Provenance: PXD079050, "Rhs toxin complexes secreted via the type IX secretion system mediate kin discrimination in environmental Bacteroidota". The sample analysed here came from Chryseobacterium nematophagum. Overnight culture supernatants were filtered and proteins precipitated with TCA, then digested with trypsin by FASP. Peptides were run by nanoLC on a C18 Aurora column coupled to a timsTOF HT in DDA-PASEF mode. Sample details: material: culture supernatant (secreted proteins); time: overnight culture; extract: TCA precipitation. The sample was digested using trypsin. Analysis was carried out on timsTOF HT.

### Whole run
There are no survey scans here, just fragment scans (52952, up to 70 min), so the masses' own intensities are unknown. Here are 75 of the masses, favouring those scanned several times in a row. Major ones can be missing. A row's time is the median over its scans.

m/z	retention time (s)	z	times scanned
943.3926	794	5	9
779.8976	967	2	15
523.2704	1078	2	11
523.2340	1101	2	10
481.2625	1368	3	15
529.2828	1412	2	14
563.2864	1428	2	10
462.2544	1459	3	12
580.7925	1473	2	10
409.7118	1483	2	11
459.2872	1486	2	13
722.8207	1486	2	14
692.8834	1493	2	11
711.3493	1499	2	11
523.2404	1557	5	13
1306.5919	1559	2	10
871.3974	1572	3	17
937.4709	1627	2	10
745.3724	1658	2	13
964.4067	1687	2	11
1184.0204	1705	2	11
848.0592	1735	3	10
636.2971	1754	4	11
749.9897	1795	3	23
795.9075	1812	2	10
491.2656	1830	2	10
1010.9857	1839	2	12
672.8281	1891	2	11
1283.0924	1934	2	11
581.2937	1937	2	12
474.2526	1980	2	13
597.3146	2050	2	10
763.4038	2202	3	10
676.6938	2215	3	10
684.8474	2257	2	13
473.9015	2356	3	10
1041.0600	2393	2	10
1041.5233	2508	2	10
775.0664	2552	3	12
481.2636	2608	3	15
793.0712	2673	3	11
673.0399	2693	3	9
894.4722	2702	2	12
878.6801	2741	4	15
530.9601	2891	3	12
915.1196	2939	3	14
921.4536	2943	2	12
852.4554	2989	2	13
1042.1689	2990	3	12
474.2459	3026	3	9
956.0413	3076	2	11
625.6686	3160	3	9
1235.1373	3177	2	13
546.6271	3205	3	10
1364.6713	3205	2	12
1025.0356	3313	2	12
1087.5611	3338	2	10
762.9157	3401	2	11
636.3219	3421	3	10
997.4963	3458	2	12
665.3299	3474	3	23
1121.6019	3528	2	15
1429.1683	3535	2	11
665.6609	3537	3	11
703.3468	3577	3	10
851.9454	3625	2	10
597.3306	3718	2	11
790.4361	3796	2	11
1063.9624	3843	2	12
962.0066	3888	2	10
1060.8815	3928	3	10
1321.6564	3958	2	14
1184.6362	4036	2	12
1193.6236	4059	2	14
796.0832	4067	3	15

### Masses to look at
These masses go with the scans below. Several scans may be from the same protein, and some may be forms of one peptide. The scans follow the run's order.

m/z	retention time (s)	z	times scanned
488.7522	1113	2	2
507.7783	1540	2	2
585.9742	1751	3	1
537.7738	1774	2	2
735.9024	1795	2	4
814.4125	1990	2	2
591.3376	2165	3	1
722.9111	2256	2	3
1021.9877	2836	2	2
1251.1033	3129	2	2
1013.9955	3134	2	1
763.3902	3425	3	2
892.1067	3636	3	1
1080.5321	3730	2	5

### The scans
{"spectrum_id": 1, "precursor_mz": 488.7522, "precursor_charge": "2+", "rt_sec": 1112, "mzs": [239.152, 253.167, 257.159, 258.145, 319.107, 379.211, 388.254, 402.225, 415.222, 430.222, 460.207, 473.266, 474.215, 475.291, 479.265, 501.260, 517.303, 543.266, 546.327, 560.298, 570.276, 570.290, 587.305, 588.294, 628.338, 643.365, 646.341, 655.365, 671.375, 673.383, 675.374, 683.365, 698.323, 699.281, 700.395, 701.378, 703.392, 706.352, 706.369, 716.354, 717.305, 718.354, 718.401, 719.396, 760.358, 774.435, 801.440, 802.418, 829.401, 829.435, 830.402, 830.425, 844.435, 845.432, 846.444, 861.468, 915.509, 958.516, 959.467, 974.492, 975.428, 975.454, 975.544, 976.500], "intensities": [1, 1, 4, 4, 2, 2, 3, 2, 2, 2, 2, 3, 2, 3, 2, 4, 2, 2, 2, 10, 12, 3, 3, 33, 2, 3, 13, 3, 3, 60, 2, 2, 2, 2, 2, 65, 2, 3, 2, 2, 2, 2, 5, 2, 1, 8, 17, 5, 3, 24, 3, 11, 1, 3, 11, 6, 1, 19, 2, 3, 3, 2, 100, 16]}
Leading candidate: DSKEEQLK
Reliability: good, 90%
From: MvdD family ATP-grasp ribosomal peptide maturase (D1632_07820, A0A3M7L9R2)
Peak annotations: 379.211 y6-NH3++, 388.254 y3+, 460.207 b4+, 517.303 y4+, 628.338 y5-H2O+, 646.341 y5+, 699.281 b6-H2O+, 717.305 b6+, 774.435 y6+, 830.402 b7+, 844.435 y7-NH3+, 861.468 y7+, 976.500 p+

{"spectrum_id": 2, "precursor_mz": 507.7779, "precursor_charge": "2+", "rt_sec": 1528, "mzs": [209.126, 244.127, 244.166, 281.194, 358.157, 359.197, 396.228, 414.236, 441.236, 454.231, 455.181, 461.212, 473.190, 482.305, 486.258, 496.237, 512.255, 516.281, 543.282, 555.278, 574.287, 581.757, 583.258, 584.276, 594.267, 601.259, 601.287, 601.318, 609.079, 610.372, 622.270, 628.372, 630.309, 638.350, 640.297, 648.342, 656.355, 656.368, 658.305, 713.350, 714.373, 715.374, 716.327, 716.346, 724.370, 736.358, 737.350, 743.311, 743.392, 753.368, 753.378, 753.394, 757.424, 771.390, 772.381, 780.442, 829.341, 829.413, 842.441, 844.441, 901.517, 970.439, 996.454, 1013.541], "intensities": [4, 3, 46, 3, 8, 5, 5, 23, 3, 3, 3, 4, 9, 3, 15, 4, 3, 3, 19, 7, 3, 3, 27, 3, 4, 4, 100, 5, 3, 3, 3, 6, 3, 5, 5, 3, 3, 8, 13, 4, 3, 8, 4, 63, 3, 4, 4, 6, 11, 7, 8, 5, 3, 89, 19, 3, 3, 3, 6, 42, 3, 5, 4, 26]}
Leading candidate: GLKDELDPK
Reliability: firm, 99%
From: MvdD family ATP-grasp ribosomal peptide maturase (D1632_07820, A0A3M7L9R2)
Peak annotations: 244.127 int KD, 244.166 y2+, 281.194 b3-H2O+, 359.197 y3+, 396.228 b4-H2O+, 414.236 b4+, 473.190 int DELD, 486.258 int LKDE, 543.282 b5+, 601.318 y5+, 638.350 b6-H2O+, 656.355 b6+, 716.346 y6+, 743.392 a7+, 753.378 b7-H2O+, 771.390 b7+, 844.441 y7+

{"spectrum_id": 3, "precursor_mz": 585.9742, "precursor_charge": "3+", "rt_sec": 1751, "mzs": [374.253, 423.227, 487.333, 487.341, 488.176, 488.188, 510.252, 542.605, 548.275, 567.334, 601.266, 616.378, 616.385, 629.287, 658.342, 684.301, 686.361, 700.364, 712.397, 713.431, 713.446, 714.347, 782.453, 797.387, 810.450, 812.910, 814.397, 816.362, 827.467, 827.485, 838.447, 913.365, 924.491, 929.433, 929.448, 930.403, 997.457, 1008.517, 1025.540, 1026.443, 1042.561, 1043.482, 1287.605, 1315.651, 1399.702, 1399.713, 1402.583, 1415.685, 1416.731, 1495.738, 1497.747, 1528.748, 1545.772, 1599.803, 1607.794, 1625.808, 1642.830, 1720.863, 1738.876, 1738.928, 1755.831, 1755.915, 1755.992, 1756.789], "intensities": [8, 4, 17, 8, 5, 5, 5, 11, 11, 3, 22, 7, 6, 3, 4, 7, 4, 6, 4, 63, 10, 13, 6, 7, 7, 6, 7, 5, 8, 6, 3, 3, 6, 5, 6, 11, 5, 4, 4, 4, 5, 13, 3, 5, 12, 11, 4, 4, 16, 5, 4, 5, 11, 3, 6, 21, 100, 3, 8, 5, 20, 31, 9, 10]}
Leading candidate: IPETC[+57.0215]ITNNPEIARK
Reliability: firm, 99%
From: MvdD family ATP-grasp ribosomal peptide maturase (D1632_07820, A0A3M7L9R2)
Peak annotations: 374.253 y3+, 423.227 b4-H2O+, 487.333 y4+, 548.275 y14+++, 601.266 b5+, 616.378 y5+, 658.342 y11++, 700.364 y12-NH3++, 713.431 y6+, 714.347 b6+, 797.387 b7-H2O+, 810.450 y7-NH3+, 812.910 y14-H2O++, 827.467 y7+, 924.491 y8-NH3+, 929.433 b8+, 1025.540 y9-NH3+, 1026.443 b9-NH3+, 1042.561 y9+, 1043.482 b9+, 1399.702 y12-NH3+, 1416.731 y12+, 1528.748 y13-NH3+, 1545.772 y13+, 1625.808 y14-NH3+, 1642.830 y14+, 1755.915 p+

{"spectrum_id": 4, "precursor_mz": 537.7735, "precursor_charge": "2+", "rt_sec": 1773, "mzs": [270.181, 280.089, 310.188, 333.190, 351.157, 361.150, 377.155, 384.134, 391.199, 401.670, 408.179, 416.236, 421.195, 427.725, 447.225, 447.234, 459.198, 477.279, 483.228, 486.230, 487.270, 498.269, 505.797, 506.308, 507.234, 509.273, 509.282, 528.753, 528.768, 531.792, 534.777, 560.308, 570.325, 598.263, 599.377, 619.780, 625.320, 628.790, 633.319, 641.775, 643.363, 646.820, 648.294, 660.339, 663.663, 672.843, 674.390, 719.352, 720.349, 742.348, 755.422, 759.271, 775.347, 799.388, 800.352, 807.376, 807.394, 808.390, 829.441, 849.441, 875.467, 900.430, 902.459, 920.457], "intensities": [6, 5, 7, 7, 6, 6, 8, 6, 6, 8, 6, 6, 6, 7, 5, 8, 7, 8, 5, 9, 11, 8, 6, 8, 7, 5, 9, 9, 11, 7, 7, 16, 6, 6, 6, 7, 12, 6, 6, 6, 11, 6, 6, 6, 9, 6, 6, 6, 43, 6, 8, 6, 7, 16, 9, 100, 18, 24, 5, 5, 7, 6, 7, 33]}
Leading candidate: GPLSC[+57.0215]LNSAR
Reliability: firm, 99%
From: glutaryl-CoA dehydrogenase (ETF) (D1632_09965, A0A3M7LBK6)
Peak annotations: 333.190 y3+, 447.234 y4+, 528.768 p-H2O++, 560.308 y5+, 720.349 y6+, 742.348 b7+, 807.376 y7+, 900.430 b9+, 902.459 y8-H2O+, 920.457 y8+

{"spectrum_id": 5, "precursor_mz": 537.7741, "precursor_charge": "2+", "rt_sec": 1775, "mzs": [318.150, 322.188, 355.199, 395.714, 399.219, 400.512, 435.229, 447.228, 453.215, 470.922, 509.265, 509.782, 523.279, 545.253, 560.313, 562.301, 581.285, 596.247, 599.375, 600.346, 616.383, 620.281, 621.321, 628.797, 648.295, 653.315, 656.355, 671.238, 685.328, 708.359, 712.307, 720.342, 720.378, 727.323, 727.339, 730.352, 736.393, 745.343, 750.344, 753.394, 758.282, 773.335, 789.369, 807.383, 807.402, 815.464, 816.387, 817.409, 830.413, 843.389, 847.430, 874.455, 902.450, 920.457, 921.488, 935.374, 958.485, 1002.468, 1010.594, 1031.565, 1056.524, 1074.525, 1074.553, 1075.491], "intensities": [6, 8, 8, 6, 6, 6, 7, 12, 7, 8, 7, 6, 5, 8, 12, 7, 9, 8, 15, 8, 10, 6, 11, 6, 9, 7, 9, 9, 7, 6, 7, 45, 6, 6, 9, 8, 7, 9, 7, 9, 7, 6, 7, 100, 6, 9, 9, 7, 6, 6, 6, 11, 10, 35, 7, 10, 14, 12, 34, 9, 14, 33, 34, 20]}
The same precursor as scan 4 and at about the same time. Recurring here: that scan's y4+, y5+, y6+, y7+ and y8+.
Leading candidate: GPLSC[+57.0215]LNSAR
Reliability: firm, 99%
From: glutaryl-CoA dehydrogenase (ETF) (D1632_09965, A0A3M7LBK6)
Peak annotations: 355.199 b4+, 447.228 y4+, 509.265 y9++, 560.313 y5+, 685.328 int PLSC[+57.0215]LN, 720.342 y6+, 789.369 y7-H2O+, 807.383 y7+, 902.450 y8-H2O+, 920.457 y8+

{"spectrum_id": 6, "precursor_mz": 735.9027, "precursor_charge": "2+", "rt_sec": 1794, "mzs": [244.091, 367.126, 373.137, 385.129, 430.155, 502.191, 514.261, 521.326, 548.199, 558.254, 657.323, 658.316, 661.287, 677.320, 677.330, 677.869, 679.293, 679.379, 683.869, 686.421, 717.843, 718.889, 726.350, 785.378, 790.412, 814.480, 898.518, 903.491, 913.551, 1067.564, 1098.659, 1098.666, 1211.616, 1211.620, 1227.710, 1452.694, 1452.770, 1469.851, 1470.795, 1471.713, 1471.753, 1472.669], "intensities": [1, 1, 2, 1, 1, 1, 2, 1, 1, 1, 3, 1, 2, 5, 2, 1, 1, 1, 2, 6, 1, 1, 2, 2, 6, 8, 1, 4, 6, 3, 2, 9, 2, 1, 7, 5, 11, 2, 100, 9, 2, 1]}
Leading candidate: NEEGKVQGLIVER
Reliability: firm, 99%
From: glutaryl-CoA dehydrogenase (ETF) (D1632_09965, A0A3M7LBK6)
Peak annotations: 244.091 b2+, 373.137 b3+, 430.155 b4+, 521.326 y9++, 558.254 b5+, 657.323 b6+, 686.421 y6+, 785.378 b7+, 814.480 y7+, 913.551 y8+, 1098.666 y10+, 1227.710 y11+, 1470.795 p+
Another precursor seems to contribute: EEGSYLLYTHEK, charge 2, m/z 734.85; its peaks: 514.261 y4+, 677.330 y5+, 679.293 b6+, 790.412 y6+, 903.491 y7+

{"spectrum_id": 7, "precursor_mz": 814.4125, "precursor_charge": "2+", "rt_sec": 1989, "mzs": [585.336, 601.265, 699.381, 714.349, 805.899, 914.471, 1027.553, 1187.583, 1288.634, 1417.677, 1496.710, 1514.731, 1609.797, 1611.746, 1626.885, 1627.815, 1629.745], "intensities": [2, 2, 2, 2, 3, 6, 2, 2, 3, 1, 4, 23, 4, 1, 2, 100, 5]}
Relative to scan 3, the neutral mass is about 128.09 Da lighter. Recurring here: that scan's b5+ and b6+. Shifted by that mass: scan 3's y6+ to 585.336 (y5+ here), y7+ to 699.381 (y6+ here), y9+ to 914.471 (y8+ here), y12+ to 1288.634 (y11+ here), y13+ to 1417.677 (y12+ here).
Leading candidate: IPETC[+57.0215]ITNNPEIAR
Reliability: firm, 99%
From: MvdD family ATP-grasp ribosomal peptide maturase (D1632_07820, A0A3M7L9R2)
Peak annotations: 585.336 y5+, 601.265 b5+, 699.381 y6+, 714.349 b6+, 805.899 p-NH3++, 914.471 y8+, 1027.553 y9+, 1187.583 y10+, 1288.634 y11+, 1417.677 y12+, 1496.710 y13-H2O+, 1514.731 y13+, 1627.815 p+

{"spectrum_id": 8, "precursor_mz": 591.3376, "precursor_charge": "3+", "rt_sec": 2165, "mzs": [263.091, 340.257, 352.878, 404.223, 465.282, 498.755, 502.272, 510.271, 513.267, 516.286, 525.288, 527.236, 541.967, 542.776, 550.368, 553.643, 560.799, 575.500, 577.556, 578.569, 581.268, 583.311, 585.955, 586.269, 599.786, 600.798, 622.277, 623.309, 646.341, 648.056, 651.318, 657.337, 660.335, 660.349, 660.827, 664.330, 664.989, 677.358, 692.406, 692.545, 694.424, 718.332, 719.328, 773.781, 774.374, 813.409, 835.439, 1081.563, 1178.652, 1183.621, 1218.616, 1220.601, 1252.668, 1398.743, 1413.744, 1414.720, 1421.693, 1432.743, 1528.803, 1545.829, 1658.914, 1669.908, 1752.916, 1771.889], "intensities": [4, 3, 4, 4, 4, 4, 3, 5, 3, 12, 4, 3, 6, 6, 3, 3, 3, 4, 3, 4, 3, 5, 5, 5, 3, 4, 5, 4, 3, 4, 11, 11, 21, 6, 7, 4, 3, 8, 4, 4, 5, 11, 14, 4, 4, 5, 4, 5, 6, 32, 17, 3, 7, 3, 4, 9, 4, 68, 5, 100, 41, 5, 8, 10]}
Leading candidate: ILIITHTKDNFSIEK
Reliability: good, 85%
From: MvdD family ATP-grasp ribosomal peptide maturase (D1632_07820, A0A3M7L9R2)
Peak annotations: 340.257 b3+, 465.282 int IITH, 553.643 y14+++, 660.335 y11++, 1081.563 y9+, 1218.616 y10+, 1414.720 y12-H2O+, 1432.743 y12+, 1528.803 y13-NH3+, 1545.829 y13+, 1658.914 y14+

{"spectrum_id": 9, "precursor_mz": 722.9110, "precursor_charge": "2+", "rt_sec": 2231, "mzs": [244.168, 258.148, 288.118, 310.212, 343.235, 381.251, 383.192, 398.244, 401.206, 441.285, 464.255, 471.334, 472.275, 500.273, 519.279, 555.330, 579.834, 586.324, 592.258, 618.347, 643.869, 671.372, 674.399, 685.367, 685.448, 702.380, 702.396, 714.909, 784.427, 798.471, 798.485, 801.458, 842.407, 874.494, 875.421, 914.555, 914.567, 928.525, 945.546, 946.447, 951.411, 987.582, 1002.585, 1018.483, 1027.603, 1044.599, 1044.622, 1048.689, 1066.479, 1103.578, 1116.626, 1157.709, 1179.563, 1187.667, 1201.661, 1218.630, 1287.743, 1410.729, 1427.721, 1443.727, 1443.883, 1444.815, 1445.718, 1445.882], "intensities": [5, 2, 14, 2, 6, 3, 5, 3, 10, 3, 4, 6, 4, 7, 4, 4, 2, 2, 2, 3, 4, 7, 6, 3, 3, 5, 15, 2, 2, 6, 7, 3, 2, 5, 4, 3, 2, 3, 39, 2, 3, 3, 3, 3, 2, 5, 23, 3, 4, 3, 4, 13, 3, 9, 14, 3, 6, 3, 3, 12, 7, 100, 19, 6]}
Leading candidate: TGELVFNNVKVPK
Reliability: firm, 99%
From: glutaryl-CoA dehydrogenase (ETF) (D1632_09965, A0A3M7LBK6)
Peak annotations: 244.168 y2+, 288.118 b3+, 343.235 y3+, 383.192 b4-H2O+, 401.206 b4+, 441.285 int NVKV, 471.334 y4+, 472.275 a5+, 500.273 b5+, 643.869 y11++, 798.485 y7+, 875.421 b8+, 928.525 y8-NH3+, 945.546 y8+, 1027.603 y9-NH3+, 1044.622 y9+, 1157.709 y10+, 1201.661 b11+, 1444.815 p+

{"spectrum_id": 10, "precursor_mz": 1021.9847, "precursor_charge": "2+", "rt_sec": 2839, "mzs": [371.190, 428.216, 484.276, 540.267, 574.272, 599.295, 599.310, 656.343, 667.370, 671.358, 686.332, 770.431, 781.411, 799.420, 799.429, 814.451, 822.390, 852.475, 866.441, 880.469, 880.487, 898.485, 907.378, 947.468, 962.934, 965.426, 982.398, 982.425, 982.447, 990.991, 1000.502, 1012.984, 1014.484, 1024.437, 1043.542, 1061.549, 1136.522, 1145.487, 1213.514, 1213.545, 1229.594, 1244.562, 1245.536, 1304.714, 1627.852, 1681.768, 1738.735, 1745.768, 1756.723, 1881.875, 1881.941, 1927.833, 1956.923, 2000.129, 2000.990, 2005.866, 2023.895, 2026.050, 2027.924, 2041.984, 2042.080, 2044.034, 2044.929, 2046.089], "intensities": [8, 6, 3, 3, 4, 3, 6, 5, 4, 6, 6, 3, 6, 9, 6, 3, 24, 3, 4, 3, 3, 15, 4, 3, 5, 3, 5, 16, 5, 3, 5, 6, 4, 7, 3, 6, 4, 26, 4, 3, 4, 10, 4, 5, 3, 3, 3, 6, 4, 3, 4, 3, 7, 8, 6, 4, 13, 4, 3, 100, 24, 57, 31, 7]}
Leading candidate: LQELDSLVYC[+57.0215]PM[+15.9949]QFQR
Reliability: firm, 99%
From: MvdD family ATP-grasp ribosomal peptide maturase (D1632_07820, A0A3M7L9R2)
Peak annotations: 371.190 b3+, 484.276 b4+, 599.310 b5+, 686.332 b6+, 781.411 b7-H2O+, 799.420 b7+, 822.390 y6+, 880.469 b8-H2O+, 898.485 b8+, 965.426 y15++, 982.425 y7+, 1012.984 p-H2O++, 1043.542 b9-H2O+, 1061.549 b9+, 1145.487 y8+, 1244.562 y9+

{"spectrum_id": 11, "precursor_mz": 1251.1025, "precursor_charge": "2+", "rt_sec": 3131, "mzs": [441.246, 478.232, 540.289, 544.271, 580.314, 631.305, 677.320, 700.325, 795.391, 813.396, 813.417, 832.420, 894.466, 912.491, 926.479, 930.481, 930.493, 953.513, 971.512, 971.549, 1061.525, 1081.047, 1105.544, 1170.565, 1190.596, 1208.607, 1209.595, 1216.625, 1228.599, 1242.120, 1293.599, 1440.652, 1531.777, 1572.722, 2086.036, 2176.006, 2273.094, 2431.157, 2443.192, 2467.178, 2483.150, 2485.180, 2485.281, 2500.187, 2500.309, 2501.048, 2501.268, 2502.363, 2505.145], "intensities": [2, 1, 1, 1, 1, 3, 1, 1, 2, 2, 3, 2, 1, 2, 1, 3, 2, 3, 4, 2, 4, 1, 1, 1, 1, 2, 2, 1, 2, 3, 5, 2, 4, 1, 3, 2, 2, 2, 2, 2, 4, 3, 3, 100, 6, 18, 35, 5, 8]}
Leading candidate: SAASVQSSLVMFPINEYGSEEQK
Reliability: good, 90%
From: glutaryl-CoA dehydrogenase (ETF) (D1632_09965, A0A3M7LBK6)
Peak annotations: 544.271 b6+, 631.305 b7+, 677.320 y6+, 700.325 b8-H2O+, 813.417 b9-H2O+, 912.491 b10-H2O+, 930.493 b10+, 1061.525 b11+, 1190.596 b12-H2O+, 1208.607 b12+, 1293.599 y11+, 1440.652 y12+

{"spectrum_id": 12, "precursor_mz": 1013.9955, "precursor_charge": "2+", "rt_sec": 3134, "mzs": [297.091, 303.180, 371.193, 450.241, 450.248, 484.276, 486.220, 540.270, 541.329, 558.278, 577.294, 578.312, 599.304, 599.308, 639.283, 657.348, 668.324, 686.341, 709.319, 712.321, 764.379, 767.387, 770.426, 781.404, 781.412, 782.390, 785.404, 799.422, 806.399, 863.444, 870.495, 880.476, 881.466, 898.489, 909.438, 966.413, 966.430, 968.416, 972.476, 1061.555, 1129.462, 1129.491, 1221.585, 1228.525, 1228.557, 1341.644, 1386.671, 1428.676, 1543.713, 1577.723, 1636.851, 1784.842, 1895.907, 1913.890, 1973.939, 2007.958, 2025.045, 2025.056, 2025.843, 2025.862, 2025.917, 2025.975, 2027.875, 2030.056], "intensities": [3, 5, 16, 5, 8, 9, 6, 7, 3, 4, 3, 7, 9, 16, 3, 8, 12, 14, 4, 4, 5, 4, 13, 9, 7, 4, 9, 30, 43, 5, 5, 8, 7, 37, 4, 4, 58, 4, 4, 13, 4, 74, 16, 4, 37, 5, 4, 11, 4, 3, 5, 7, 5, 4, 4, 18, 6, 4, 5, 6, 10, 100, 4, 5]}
Relative to scan 10, the neutral mass is about 15.98 Da lighter. The peaks in common include that scan's b3+, b4+, b5+, b6+, b7+, b8+ and b9+. Moved by the same mass: scan 10's y6+ to 806.399, y7+ to 966.430, y8+ to 1129.491, y9+ to 1228.557.
Leading candidate: LQELDSLVYC[+57.0215]PMQFQR
Reliability: firm, 99%
From: MvdD family ATP-grasp ribosomal peptide maturase (D1632_07820, A0A3M7L9R2)
Peak annotations: 303.180 y2+, 371.193 b3+, 450.248 y3+, 484.276 b4+, 486.220 int QELD, 578.312 y4+, 599.304 b5+, 668.324 b6-H2O+, 686.341 b6+, 781.412 b7-H2O+, 782.390 b7-NH3+, 799.422 b7+, 806.399 y6+, 870.495 a8+, 880.476 b8-H2O+, 881.466 b8-NH3+, 898.489 b8+, 966.430 y7+, 1061.555 b9+, 1129.491 y8+, 1221.585 b10+, 1228.557 y9+, 1341.644 y10+, 1428.676 y11+, 1543.713 y12+, 1577.723 b13+, 1913.890 y15+

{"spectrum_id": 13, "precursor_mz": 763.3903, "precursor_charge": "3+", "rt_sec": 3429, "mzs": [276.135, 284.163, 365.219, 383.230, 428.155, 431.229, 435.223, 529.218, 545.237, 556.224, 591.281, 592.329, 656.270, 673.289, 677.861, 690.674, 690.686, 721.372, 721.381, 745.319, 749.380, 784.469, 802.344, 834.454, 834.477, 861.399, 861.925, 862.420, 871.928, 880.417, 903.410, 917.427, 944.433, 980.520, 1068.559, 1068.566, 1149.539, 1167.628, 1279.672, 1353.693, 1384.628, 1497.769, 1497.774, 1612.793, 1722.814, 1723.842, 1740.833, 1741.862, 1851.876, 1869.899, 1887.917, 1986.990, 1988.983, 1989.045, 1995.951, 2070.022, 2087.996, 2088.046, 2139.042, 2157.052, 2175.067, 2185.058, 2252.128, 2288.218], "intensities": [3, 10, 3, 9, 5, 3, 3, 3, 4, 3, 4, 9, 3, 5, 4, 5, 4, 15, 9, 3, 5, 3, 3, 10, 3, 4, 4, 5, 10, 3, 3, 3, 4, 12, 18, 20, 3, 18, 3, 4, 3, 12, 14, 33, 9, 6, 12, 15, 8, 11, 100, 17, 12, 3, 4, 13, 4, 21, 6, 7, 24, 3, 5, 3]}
Leading candidate: LSTVFQDGSWVSFLETSEKK
Reliability: firm, 99%
From: MvdD family ATP-grasp ribosomal peptide maturase (D1632_07820, A0A3M7L9R2)
Peak annotations: 276.135 int FQ, 284.163 b3-H2O+, 383.230 b4-H2O+, 435.223 int STVF, 592.329 y5+, 721.372 y6+, 749.380 y13++, 834.454 y7+, 861.925 y15-H2O++, 862.420 y15-NH3++, 917.427 b9-H2O+, 1068.559 y9+, 1167.628 y10+, 1353.693 y11+, 1497.769 y13+, 1612.793 y14+, 1722.814 y15-H2O+, 1723.842 y15-NH3+, 1740.833 y15+, 1869.899 y16-H2O+, 1887.917 y16+, 1986.990 y17+, 1995.951 b18-H2O+, 2070.022 y18-H2O+, 2088.046 y18+, 2157.052 y19-H2O+, 2175.067 y19+

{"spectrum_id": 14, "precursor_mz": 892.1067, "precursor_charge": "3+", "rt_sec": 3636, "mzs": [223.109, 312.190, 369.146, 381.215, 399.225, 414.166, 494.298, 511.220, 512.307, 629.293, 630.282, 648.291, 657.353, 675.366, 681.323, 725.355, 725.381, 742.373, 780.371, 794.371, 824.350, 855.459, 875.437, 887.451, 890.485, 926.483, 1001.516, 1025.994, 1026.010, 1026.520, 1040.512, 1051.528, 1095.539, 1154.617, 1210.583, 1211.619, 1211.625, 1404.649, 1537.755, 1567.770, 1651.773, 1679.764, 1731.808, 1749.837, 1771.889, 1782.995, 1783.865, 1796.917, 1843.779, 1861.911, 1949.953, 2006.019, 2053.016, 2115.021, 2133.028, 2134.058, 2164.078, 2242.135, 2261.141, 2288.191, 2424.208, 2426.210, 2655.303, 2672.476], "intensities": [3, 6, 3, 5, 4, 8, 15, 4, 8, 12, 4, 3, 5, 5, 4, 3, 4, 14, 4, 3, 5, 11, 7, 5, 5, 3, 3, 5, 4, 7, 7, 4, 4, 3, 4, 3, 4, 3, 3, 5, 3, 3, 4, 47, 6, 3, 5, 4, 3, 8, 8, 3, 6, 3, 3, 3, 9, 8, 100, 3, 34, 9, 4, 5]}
Leading candidate: SYYPLTSIPDYYGIDALLSEEHK
Reliability: firm, 99%
From: glutaryl-CoA dehydrogenase (ETF) (D1632_09965, A0A3M7LBK6)
Peak annotations: 223.109 a2+, 312.190 int PLT, 399.225 int PLTS, 414.166 b3+, 511.220 b4+, 512.307 int PLTSI, 629.293 y5+, 725.355 b6+, 742.373 y6+, 794.371 b7-H2O+, 855.459 y7+, 875.437 y15++, 926.483 y8+, 1026.010 y18++, 1026.520 y18++ iso1, 1154.617 y10+, 1211.625 y11+, 1537.755 y13+, 1731.808 y15-H2O+, 1749.837 y15+, 1949.953 y17+, 2115.021 b19-H2O+, 2133.028 b19+, 2164.078 y19+, 2261.141 y20+, 2424.208 y21+

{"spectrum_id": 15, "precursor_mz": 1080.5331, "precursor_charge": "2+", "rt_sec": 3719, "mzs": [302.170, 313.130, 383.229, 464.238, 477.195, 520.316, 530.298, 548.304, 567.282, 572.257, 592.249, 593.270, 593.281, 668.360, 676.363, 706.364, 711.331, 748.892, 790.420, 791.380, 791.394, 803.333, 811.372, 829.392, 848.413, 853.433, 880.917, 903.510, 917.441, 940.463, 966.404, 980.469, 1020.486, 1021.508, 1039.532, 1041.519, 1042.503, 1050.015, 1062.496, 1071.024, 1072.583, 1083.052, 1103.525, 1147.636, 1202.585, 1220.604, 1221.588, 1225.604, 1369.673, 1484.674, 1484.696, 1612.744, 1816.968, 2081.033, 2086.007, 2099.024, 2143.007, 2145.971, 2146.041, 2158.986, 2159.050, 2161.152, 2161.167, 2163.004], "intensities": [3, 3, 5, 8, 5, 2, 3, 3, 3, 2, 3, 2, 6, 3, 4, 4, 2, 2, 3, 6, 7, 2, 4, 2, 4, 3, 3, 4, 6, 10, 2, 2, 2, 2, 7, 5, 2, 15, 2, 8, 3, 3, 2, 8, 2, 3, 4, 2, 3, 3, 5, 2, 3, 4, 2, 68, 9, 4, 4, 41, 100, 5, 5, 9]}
Relative to scan 13, this peptide measures about 128.10 Da lighter. Moved by the same mass: that scan's y5+ to 464.238 (y4+ here), y6+ to 593.281 (y5+ here), y7+ to 706.364 (y6+ here), y9+ to 940.463 (y8+ here), y10+ to 1039.532 (y9+ here).
Leading candidate: LSTVFQDGSWVSFLETSEK
Reliability: firm, 99%
From: MvdD family ATP-grasp ribosomal peptide maturase (D1632_07820, A0A3M7L9R2)
Peak annotations: 302.170 b3+, 383.229 b4-H2O+, 464.238 y4+, 520.316 a5+, 530.298 b5-H2O+, 548.304 b5+, 593.281 y5+, 676.363 b6+, 706.364 y6+, 791.394 b7+, 848.413 b8+, 853.433 y7+, 917.441 b9-H2O+, 940.463 y8+, 980.469 y17++, 1021.508 y9-H2O+, 1039.532 y9+, 1103.525 b10-H2O+, 1202.585 b11-H2O+, 1220.604 b11+, 1225.604 y10+, 1369.673 y12+, 1484.696 y13+, 1612.744 y14+

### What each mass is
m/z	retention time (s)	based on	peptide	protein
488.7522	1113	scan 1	DSKEEQLK	MvdD family ATP-grasp ribosomal peptide maturase (A0A3M7L9R2)
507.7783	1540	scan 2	GLKDELDPK	MvdD family ATP-grasp ribosomal peptide maturase (A0A3M7L9R2)
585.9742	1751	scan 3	IPETC[+57.0215]ITNNPEIARK	MvdD family ATP-grasp ribosomal peptide maturase (A0A3M7L9R2)
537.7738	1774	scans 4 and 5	GPLSC[+57.0215]LNSAR	glutaryl-CoA dehydrogenase (ETF) (A0A3M7LBK6)
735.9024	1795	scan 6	NEEGKVQGLIVER	glutaryl-CoA dehydrogenase (ETF) (A0A3M7LBK6)
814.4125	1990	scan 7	IPETC[+57.0215]ITNNPEIAR	MvdD family ATP-grasp ribosomal peptide maturase (A0A3M7L9R2)
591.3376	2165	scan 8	ILIITHTKDNFSIEK	MvdD family ATP-grasp ribosomal peptide maturase (A0A3M7L9R2)
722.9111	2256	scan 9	TGELVFNNVKVPK	glutaryl-CoA dehydrogenase (ETF) (A0A3M7LBK6)
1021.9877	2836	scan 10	LQELDSLVYC[+57.0215]PM[+15.9949]QFQR	MvdD family ATP-grasp ribosomal peptide maturase (A0A3M7L9R2)
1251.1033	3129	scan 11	SAASVQSSLVMFPINEYGSEEQK	glutaryl-CoA dehydrogenase (ETF) (A0A3M7LBK6)
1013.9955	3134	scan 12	LQELDSLVYC[+57.0215]PMQFQR	MvdD family ATP-grasp ribosomal peptide maturase (A0A3M7L9R2)
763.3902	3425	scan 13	LSTVFQDGSWVSFLETSEKK	MvdD family ATP-grasp ribosomal peptide maturase (A0A3M7L9R2)
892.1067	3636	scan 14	SYYPLTSIPDYYGIDALLSEEHK	glutaryl-CoA dehydrogenase (ETF) (A0A3M7LBK6)
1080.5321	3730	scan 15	LSTVFQDGSWVSFLETSEK	MvdD family ATP-grasp ribosomal peptide maturase (A0A3M7L9R2)

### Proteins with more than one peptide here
- Scans 1, 2, 3, 7, 8, 10, 12, 13 and 15: 8 peptides of MvdD family ATP-grasp ribosomal peptide maturase (D1632_07820, A0A3M7L9R2). These scans cover residues 4-18, 44-63, 83-91, 126-133, 142-156 and 193-208 of its 334 residues.
- Scans 4, 5, 6, 9, 11 and 14: 5 peptides of glutaryl-CoA dehydrogenase (ETF) (D1632_09965, A0A3M7LBK6). These scans cover residues 2-24, 99-121, 186-198, 219-231 and 243-252 of its 392 residues.